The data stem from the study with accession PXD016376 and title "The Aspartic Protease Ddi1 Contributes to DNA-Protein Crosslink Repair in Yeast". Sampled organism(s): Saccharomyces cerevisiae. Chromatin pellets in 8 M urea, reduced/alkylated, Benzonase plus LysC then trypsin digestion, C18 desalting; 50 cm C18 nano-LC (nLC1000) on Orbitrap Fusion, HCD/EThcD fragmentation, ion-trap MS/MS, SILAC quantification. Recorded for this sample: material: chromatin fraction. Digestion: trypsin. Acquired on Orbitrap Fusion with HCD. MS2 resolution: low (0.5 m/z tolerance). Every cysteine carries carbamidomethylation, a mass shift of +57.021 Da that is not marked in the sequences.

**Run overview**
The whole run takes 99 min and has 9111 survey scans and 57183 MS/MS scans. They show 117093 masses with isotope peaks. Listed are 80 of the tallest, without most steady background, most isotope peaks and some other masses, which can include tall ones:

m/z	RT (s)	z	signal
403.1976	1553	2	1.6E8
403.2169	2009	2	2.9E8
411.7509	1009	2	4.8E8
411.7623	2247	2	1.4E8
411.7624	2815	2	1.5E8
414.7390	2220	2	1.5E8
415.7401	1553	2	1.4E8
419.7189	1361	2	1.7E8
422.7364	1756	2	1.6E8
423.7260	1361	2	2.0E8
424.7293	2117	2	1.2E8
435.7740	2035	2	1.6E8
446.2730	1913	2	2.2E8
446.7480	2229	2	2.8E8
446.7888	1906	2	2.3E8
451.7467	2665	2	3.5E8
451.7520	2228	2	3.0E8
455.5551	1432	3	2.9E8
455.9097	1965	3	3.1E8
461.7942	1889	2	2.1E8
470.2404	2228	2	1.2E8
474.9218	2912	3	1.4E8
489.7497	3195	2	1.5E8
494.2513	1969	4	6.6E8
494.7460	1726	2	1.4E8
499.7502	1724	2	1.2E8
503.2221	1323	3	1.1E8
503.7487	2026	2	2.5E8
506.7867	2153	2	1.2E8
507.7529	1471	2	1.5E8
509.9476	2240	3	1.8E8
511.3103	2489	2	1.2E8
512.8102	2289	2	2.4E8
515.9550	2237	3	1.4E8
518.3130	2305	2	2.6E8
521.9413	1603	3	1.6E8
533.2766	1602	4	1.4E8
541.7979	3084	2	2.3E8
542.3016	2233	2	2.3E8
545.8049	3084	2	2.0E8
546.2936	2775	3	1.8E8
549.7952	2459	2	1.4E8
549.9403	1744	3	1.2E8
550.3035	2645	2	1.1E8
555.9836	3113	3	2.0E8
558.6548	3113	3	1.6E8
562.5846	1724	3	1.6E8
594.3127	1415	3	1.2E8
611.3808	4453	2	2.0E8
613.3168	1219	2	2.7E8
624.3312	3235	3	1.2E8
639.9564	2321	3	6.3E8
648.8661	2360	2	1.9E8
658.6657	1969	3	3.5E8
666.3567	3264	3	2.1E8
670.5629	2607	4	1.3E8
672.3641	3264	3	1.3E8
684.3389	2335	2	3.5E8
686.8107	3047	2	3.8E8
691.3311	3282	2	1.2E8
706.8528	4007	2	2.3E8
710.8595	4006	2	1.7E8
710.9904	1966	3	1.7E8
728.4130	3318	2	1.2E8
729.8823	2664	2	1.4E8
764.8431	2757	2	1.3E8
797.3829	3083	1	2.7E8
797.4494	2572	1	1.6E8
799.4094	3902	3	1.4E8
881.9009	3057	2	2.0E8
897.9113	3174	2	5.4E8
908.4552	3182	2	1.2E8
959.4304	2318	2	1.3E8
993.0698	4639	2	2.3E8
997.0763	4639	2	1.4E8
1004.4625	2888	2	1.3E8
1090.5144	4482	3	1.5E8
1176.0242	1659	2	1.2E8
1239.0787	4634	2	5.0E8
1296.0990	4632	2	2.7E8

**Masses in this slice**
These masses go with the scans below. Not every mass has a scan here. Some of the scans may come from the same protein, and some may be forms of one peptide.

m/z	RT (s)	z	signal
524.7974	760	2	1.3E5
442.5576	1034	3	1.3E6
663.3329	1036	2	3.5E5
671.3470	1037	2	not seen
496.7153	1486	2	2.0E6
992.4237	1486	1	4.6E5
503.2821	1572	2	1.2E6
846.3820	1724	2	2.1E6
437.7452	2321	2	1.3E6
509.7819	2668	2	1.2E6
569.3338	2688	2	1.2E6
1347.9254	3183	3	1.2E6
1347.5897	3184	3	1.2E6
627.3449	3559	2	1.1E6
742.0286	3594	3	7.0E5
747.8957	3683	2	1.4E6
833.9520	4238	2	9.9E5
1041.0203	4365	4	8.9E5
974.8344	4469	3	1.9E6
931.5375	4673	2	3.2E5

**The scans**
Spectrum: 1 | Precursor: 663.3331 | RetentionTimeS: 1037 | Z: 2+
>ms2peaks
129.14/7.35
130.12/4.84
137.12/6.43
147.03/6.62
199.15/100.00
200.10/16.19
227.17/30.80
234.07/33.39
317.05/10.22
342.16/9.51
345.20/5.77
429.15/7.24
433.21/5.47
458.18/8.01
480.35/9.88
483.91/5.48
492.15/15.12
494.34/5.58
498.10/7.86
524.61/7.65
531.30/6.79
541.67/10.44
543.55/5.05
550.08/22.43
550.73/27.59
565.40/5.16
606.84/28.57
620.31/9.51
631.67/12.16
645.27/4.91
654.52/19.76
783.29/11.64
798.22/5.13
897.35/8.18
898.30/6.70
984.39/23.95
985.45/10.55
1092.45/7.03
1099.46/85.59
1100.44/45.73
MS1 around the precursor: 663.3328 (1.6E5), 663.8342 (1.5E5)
Annotated peaks: y1 (147.03); y2 (234.07); y4 (492.15); y5 (620.31); y6 (783.29); y7 (897.35); y8 (984.39); y9 (1099.46); y9++ (550.73); y10++ (606.84); b2 (227.17); b3 (342.16); b4 (429.15); b9 (1092.45); y1-H2O (129.14); y3-H2O (345.20); a2 (199.15); prec-H2O++ (654.52); y8 13C (985.45); y9 13C (1100.44)
Proposed peptide: IIDSNYKEESK, probability 0.99
From: Protein SSO2 (SSO2, P39926)

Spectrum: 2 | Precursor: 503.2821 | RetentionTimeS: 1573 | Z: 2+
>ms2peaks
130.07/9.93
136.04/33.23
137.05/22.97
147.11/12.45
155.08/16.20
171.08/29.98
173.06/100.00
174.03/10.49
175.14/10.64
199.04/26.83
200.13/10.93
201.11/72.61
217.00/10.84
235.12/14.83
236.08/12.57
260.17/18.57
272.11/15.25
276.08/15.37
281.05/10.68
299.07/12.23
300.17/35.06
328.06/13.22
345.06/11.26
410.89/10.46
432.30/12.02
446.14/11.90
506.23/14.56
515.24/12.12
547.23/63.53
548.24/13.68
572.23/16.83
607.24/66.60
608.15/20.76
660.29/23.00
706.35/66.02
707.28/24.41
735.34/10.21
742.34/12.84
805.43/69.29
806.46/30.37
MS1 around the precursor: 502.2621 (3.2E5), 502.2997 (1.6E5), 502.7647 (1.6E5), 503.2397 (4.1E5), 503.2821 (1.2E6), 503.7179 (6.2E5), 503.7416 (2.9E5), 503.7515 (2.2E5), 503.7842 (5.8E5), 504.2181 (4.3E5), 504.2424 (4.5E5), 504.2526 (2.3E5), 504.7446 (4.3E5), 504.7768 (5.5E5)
Annotated peaks: y1 (175.14); y2 (276.08); y4 (506.23); y5 (607.24); y6 (706.35); y7 (805.43); b2 (201.11); b3 (300.17); a2 (173.06); a3 (272.11); y5 13C (608.15); y6 13C (707.28); y7 13C (806.46)
Proposed peptide: SIVVTTETR, probability 0.99
From: Nuclear migration protein NUM1 (NUM1, Q00402)

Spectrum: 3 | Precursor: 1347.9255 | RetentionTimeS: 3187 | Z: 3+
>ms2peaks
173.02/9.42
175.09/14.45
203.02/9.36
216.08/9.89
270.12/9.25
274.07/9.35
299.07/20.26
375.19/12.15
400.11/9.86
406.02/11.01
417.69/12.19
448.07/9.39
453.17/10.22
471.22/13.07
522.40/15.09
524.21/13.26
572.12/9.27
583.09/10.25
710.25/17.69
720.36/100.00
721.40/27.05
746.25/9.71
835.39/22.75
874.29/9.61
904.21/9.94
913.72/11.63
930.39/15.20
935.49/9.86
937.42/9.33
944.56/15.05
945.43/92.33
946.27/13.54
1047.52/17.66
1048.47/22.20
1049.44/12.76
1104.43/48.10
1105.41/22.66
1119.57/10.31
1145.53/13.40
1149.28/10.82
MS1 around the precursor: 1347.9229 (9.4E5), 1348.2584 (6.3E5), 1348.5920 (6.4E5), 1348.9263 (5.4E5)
Annotated peaks: y1 (175.09); y2 (274.07); y3 (375.19); y4 (522.40); y6 (720.36); y7 (835.39); y9 (1047.52); y9++ (524.21); y10 (1104.43); b2 (203.02); b7 (746.25); b9 (874.29); y18-H2O++ (1048.47); b3-H2O (299.07); b4-H2O (400.11); b5-H2O (471.22); y6 13C (721.40); y10 13C (1105.41)
Proposed peptide: TTNTAQEGAFQNTVPHNDMDNEEVEYGPDDPTFTVR with an M+2 precursor, probability 0.90
From: Nuclear migration protein NUM1 (NUM1, Q00402)

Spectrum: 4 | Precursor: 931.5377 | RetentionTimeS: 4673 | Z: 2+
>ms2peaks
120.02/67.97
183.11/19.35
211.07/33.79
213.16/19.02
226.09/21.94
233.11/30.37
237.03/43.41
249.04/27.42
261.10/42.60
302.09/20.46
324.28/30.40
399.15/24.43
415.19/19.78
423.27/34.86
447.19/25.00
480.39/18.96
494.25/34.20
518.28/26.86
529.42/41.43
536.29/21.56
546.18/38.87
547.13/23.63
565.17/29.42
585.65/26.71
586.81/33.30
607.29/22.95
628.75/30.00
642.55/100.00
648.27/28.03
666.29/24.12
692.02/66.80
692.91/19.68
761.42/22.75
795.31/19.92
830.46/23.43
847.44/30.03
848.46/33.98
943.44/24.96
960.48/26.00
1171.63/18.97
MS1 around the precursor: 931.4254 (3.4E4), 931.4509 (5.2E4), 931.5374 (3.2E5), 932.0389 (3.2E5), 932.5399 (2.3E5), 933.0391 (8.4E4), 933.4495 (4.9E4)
Annotated peaks: y2 (237.03); y5 (480.39); b2 (261.10); b4 (447.19); b5 (546.18); b8 (847.44); b9 (960.48); a2 (233.11); a5 (518.28); Imm-F (120.02)
Proposed peptide: LFADVTTVLPLIVAATFA, probability 0.90
From: Deoxyhypusine synthase (DYS1, P38791)

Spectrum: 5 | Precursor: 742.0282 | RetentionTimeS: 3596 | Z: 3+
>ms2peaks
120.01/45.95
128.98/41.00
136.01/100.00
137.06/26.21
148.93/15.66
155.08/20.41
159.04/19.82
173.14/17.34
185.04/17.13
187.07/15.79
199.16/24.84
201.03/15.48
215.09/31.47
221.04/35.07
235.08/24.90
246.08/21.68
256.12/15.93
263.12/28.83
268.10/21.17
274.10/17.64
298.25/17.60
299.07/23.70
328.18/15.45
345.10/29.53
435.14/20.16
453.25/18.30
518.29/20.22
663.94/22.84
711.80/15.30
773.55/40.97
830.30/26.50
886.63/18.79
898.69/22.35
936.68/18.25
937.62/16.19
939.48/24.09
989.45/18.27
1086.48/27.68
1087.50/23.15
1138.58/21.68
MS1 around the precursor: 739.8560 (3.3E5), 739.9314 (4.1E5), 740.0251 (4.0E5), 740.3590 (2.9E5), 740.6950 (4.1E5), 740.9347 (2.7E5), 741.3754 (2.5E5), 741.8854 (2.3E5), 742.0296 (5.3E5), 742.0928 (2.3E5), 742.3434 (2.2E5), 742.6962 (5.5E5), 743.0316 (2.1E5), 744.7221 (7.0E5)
Annotated peaks: y1 (155.08); y2 (268.10); y4 (518.29); y7 (939.48); y8 (1086.48); y12++ (773.55); y13++ (830.30); y14++ (886.63); b2 (221.04); b4 (453.25); b10 (1138.58); b4-H2O (435.14); Imm-F (120.01); Imm-Y (136.01); y8 13C (1087.50)
Proposed peptide: YGMTLISDQEFEEYHILK(+8.01), probability 0.99
From: Nuclear migration protein NUM1 (NUM1, Q00402)

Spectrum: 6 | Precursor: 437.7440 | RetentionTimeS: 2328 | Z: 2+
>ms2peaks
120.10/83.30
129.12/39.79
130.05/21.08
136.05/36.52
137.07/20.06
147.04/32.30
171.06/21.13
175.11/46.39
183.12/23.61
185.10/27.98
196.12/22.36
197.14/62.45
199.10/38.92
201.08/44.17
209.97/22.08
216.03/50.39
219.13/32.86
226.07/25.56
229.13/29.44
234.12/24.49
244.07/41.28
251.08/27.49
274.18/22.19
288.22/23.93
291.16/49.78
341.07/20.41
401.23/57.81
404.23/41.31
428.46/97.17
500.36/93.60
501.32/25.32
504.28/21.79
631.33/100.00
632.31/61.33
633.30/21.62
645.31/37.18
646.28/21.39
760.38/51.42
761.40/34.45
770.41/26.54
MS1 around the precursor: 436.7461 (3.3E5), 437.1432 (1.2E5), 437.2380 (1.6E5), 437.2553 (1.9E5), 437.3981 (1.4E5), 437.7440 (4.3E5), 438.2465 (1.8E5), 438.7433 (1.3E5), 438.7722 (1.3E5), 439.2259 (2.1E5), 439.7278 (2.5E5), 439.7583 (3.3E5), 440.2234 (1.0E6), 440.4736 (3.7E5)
Annotated peaks: y1 (175.11); y2 (288.22); y3 (401.23); y4 (500.36); y5 (631.33); y6 (760.38); b2 (244.07); b2-H2O (226.07); a2 (216.03); prec-H2O++ (428.46); y4 13C (501.32)
Proposed peptide: NEMVLLR, probability 0.95
From: Nuclear migration protein NUM1 (NUM1, Q00402)

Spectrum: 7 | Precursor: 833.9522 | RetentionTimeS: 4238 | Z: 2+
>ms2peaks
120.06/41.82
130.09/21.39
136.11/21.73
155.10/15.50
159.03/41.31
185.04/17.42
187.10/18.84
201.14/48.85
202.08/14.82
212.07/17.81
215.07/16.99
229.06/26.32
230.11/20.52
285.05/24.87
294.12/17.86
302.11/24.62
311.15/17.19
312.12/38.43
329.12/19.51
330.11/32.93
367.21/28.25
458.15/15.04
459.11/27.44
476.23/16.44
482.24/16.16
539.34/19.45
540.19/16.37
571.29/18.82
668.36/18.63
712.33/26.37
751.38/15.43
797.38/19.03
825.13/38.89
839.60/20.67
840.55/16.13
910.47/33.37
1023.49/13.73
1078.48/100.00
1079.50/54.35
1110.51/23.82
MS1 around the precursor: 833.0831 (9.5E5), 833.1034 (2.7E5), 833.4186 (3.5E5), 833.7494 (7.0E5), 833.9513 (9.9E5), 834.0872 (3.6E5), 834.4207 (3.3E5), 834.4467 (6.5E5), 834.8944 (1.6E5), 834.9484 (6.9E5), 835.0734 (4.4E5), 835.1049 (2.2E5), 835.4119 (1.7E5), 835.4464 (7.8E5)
Annotated peaks: y1 (155.10); y3 (367.21); y4 (482.24); y7 (751.38); y10 (1078.48); b3 (329.12); b4 (476.23); b2-H2O (212.07); b3-H2O (311.15); b3-NH3 (312.12); b4-H2O (458.15); b4-NH3 (459.11); b5-H2O (571.29); b6-H2O (668.36); prec-H2O++ (825.13); Imm-F (120.06); y10 13C (1079.50)
Proposed peptide: QTVFLPMVGLVDPDK(+8.01), probability 0.99
From: 26S proteasome regulatory subunit 6A (RPT5, P33297)

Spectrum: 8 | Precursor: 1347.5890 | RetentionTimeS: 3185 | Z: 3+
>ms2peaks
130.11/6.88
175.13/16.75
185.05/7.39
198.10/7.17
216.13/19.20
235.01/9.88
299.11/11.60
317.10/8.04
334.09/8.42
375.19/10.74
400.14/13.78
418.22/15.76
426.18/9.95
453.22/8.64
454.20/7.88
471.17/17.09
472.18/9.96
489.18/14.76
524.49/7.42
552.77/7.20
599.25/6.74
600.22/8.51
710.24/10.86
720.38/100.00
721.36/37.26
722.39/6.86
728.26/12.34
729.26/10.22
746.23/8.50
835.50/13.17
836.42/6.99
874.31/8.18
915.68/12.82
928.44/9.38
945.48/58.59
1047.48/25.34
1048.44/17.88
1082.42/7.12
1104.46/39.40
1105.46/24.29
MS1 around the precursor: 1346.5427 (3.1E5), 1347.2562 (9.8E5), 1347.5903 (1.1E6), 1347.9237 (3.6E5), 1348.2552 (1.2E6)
Annotated peaks: y1 (175.13); y3 (375.19); y6 (720.38); y7 (835.50); y9 (1047.48); y9++ (524.49); y10 (1104.46); y10++ (552.77); b3 (317.10); b4 (418.22); b5 (489.18); b7 (746.23); b9 (874.31); b2-H2O (185.05); b3-H2O (299.11); b4-H2O (400.14); b5-H2O (471.17); b6-H2O (599.25); b6-NH3 (600.22); b7-H2O (728.26); y6 13C (721.36); y7 13C (836.42); y9 13C (1048.44); y10 13C (1105.46)
Proposed peptide: TTNTAQEGAFQNTVPHNDMDNEEVEYGPDDPTFTVR with an M+1 precursor, probability 0.85
From: Nuclear migration protein NUM1 (NUM1, Q00402)

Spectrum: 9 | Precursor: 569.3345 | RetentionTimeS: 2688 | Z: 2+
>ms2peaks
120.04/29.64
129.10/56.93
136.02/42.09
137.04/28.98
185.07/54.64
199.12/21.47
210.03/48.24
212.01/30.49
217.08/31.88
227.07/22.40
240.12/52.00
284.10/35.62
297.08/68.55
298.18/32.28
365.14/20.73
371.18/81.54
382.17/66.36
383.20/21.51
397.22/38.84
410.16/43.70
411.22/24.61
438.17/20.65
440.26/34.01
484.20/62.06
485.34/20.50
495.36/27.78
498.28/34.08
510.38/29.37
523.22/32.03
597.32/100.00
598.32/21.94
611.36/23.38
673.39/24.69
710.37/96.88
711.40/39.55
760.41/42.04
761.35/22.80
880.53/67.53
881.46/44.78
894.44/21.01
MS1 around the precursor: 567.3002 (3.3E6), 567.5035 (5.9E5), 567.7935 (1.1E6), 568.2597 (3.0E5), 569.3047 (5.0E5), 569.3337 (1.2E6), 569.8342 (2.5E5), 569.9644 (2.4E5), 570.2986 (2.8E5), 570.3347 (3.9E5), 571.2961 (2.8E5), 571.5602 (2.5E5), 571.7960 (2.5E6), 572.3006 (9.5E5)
Annotated peaks: y2 (284.10); y3 (371.18); y4 (484.20); y5 (597.32); y6 (710.37); y8 (880.53); b2-H2O (240.12); b3-H2O (297.08); b4-H2O (410.16); b5-H2O (523.22); y4 13C (485.34); y5 13C (598.32); y6 13C (711.40); y8 13C (881.46)
Proposed peptide: EQGLIIISEK(+8.01), probability 0.99
From: Nuclear migration protein NUM1 (NUM1, Q00402)

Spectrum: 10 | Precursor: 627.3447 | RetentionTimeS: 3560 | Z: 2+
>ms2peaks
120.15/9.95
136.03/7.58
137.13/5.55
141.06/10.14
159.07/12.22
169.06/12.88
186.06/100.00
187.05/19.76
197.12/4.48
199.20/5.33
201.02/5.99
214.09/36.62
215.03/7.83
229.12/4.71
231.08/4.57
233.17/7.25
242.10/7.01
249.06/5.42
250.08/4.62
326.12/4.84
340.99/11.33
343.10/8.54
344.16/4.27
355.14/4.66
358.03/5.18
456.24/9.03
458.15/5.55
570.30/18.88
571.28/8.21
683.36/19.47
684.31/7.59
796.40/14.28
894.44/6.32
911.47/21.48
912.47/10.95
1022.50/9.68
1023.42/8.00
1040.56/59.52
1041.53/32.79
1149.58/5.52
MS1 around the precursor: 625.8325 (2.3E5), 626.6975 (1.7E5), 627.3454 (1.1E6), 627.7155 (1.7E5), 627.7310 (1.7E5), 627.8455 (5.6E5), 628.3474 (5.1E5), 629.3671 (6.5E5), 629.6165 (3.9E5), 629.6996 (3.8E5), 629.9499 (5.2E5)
Annotated peaks: y2 (242.10); y3 (355.14); y4 (456.24); y5 (570.30); y6 (683.36); y7 (796.40); y8 (911.47); y9 (1040.56); b2 (214.09); b3 (343.10); b4 (458.15); b6 (684.31); y8-NH3 (894.44); y9-H2O (1022.50); b2-NH3 (197.12); b3-NH3 (326.12); a2 (186.06); y8 13C (912.47); y9 13C (1041.53)
Proposed peptide: NVEDLINTLSK(+8.01), probability 0.99
From: Nuclear migration protein NUM1 (NUM1, Q00402)

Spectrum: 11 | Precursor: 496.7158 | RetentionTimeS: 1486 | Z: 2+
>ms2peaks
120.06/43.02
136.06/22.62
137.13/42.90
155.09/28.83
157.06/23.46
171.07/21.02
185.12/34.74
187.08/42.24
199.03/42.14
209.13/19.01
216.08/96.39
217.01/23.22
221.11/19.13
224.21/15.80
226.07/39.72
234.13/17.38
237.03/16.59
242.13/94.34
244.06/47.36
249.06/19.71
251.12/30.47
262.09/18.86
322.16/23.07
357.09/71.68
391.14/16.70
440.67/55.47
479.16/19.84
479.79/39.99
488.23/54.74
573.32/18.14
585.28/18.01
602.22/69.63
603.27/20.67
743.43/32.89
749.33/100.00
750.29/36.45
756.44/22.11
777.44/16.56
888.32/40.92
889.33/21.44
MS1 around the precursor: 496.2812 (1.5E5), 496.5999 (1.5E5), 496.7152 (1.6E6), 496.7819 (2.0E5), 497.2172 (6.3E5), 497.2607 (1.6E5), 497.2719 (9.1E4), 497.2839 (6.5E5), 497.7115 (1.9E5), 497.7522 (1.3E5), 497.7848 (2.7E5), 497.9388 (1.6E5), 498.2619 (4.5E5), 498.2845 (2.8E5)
Annotated peaks: y1 (155.09); y2 (242.13); y3 (357.09); y4 (488.23); y5 (602.22); y6 (749.33); b2 (244.06); b3 (391.14); y1-H2O (137.13); y2-H2O (224.21); y5-NH3 (585.28); b2-H2O (226.07); a2 (216.08); Imm-F (120.06); y5 13C (603.27); y6 13C (750.29)
Proposed peptide: NEFNMDSK(+8.01), probability 0.99
From: GTP-binding protein YPT31/YPT8 (YPT31, P38555)

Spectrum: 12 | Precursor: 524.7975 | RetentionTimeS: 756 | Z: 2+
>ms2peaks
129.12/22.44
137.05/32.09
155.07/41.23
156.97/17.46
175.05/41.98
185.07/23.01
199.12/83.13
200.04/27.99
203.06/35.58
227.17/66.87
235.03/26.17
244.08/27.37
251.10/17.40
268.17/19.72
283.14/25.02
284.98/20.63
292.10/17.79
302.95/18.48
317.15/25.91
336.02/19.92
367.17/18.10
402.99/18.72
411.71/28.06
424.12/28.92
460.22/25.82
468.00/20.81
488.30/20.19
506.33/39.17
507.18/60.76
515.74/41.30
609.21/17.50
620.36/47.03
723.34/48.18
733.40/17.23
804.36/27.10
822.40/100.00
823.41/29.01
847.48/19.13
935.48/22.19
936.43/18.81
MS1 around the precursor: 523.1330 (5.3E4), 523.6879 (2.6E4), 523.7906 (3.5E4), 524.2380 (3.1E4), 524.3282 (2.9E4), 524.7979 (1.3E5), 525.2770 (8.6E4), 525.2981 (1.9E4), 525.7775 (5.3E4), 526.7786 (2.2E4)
Annotated peaks: y1 (155.07); y2 (292.10); y5 (609.21); y6 (723.34); y7 (822.40); y7++ (411.71); y8 (935.48); b2 (227.17); y1-H2O (137.05); y7-H2O (804.36); a2 (199.12); prec-H2O++ (515.74); y7 13C (823.41)
Proposed peptide: ILVNESTHK(+8.01), probability 0.99
From: Nuclear migration protein NUM1 (NUM1, Q00402)

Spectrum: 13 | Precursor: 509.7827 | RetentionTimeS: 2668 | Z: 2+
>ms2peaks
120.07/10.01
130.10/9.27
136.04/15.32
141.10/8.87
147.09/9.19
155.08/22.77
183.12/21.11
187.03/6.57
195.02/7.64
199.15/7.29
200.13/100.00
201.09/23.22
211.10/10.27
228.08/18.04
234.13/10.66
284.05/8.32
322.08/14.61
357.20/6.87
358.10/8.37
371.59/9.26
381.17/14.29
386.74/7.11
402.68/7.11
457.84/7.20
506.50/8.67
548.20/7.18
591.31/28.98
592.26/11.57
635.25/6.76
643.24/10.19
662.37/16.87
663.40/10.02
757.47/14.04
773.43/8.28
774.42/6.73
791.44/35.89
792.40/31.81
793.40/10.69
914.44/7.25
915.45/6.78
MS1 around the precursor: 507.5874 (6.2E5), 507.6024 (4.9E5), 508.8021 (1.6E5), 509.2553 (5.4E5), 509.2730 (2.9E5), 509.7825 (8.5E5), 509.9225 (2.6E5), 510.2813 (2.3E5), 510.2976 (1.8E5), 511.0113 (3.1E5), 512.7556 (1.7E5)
Annotated peaks: y1 (147.09); y2 (234.13); y3 (381.17); y5 (591.31); y6 (662.37); y7 (791.44); b2 (228.08); b3 (357.20); y1-NH3 (130.10); y7-H2O (773.43); b2-NH3 (211.10); a2 (200.13); Imm-F (120.07); y5 13C (592.26)
Proposed peptide: NIEAPLFSK, probability 0.99
From: Nuclear migration protein NUM1 (NUM1, Q00402)

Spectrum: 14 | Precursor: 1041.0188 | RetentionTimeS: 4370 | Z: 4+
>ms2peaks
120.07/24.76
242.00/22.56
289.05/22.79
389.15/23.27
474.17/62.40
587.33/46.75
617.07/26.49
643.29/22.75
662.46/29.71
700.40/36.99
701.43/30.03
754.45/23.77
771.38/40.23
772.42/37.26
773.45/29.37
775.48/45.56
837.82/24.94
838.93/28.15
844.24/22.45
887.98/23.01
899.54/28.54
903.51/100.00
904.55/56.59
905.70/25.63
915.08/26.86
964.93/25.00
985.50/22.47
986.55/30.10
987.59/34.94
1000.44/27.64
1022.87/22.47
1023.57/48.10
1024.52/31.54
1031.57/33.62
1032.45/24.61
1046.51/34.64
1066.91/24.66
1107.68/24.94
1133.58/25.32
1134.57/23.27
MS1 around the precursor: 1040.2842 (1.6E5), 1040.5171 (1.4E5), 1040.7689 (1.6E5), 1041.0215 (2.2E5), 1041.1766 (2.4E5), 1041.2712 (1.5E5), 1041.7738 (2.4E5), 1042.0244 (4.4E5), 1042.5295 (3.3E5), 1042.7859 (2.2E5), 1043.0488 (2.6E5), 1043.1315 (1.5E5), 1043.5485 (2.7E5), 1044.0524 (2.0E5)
Annotated peaks: y2 (289.05); y4 (474.17); y5 (587.33); y6 (700.40); y7 (771.38); y8 (899.54); y9 (986.55); y10 (1133.58); b5 (662.46); b6 (775.48); b7 (903.51); b8 (1000.44); b17++ (987.59); b18++ (1022.87); y7-NH3 (754.45); b14++ or y15++ (837.82); Imm-F (120.07); b7 13C (904.55)
Proposed peptide: RQYTIIQPEATDEEVEAAINDVN(+0.98)GQQIFSQALLNANR with an M+1 precursor, probability 0.70; RQYTIIQPEATDEEVEAAIN(+0.98)DVNGQQIFSQALLNANR with an M+1 precursor, probability 0.10
From: Protein SSO2 (SSO2, P39926), if the peptide is right

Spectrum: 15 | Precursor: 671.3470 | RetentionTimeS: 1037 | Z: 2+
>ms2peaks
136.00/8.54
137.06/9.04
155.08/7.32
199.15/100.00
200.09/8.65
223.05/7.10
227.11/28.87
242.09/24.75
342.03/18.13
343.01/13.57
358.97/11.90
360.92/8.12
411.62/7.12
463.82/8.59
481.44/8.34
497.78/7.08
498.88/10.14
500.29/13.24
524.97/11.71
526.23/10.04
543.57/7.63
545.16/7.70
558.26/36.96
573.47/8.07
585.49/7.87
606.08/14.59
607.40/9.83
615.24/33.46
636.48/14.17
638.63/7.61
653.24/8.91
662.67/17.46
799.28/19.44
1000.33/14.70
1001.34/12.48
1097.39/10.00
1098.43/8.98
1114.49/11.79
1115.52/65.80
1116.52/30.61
Against scan 1, this peptide measures about 16.03 Da heavier. Recurring here: that scan's b2 and b3. Moved by the same mass, divided by the ion's charge: that scan's y5 to 636.48, y6 to 799.28, y8 to 1000.33, y9 to 1115.52, y9++ to 558.26.
Annotated peaks: y1 (155.08); y2 (242.09); y4 (500.29); y5 (636.48); y6 (799.28); y8 (1000.33); y9 (1115.52); y9++ (558.26); y10++ (615.24); b2 (227.11); b3 (342.03); y1-H2O (137.06); y9-H2O (1097.39); b5-NH3 (526.23); a2 (199.15); Imm-Y (136.00); y9 13C (1116.52)
Proposed peptide: IIDSNYK(+8.01)EESK(+8.01), probability 0.99
From: Protein SSO2 (SSO2, P39926)

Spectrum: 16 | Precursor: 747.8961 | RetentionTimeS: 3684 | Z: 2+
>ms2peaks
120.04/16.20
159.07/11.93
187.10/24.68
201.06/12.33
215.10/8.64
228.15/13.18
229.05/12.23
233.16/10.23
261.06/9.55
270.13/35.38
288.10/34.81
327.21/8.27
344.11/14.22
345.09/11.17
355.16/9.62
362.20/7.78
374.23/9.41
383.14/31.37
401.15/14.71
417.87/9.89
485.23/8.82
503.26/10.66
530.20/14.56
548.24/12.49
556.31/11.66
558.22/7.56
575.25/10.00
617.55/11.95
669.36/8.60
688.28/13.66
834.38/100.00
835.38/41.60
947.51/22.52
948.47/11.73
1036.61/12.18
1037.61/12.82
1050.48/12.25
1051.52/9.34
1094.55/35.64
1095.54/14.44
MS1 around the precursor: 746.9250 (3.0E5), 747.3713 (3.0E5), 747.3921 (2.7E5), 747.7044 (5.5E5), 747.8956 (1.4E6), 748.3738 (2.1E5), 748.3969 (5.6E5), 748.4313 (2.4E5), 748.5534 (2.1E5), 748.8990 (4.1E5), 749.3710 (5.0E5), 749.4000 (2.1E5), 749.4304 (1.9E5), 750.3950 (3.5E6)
Annotated peaks: y3 (374.23); y4 (503.26); y7 (834.38); y7++ (417.87); y8 (947.51); y9 (1094.55); b2 (187.10); b3 (288.10); b4 (401.15); b5 (548.24); y4-H2O (485.23); b3-H2O (270.13); b4-H2O (383.14); b5-H2O (530.20); a2 (159.07); Imm-F (120.04); y7 13C (835.38); y8 13C (948.47); y9 13C (1095.54)
Proposed peptide: DATIFIPAYENIK, probability 0.99
From: Nuclear migration protein NUM1 (NUM1, Q00402)

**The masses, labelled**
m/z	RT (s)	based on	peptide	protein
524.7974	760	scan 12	ILVNESTHK(+8.01)	NUM1
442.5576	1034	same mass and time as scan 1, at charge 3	IIDSNYKEESK	SSO2
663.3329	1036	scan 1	IIDSNYKEESK	SSO2
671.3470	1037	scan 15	IIDSNYK(+8.01)EESK(+8.01)	SSO2
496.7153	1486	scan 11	NEFNMDSK(+8.01)	YPT31
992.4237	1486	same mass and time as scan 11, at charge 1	NEFNMDSK(+8.01)	YPT31
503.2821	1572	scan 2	SIVVTTETR	NUM1
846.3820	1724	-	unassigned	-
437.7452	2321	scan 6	NEMVLLR	NUM1
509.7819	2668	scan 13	NIEAPLFSK	NUM1
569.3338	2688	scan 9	EQGLIIISEK(+8.01)	NUM1
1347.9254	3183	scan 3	TTNTAQEGAFQNTVPHNDMDNEEVEYGPDDPTFTVR with an M+2 precursor	NUM1
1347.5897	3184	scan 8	TTNTAQEGAFQNTVPHNDMDNEEVEYGPDDPTFTVR with an M+1 precursor	NUM1
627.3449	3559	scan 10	NVEDLINTLSK(+8.01)	NUM1
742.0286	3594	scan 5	YGMTLISDQEFEEYHILK(+8.01)	NUM1
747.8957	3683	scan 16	DATIFIPAYENIK	NUM1
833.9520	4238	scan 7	QTVFLPMVGLVDPDK(+8.01)	RPT5
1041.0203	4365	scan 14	RQYTIIQPEATDEEVEAAINDVN(+0.98)GQQIFSQALLNANR with an M+1 precursor (uncertain)	SSO2, if the peptide is right
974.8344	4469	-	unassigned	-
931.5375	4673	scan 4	LFADVTTVLPLIVAATFA	DYS1

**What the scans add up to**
- Scans 2, 3, 5, 6, 8, 9, 10, 12, 13 and 16: 9 peptides of Nuclear migration protein NUM1 (NUM1, Q00402). These scans cover residues 1740-1746, 1825-1835, 1999-2007, 2027-2036, 2169-2181, 2203-2211, 2234-2251, 2278-2313 and 2651-2659 of its 2748 residues.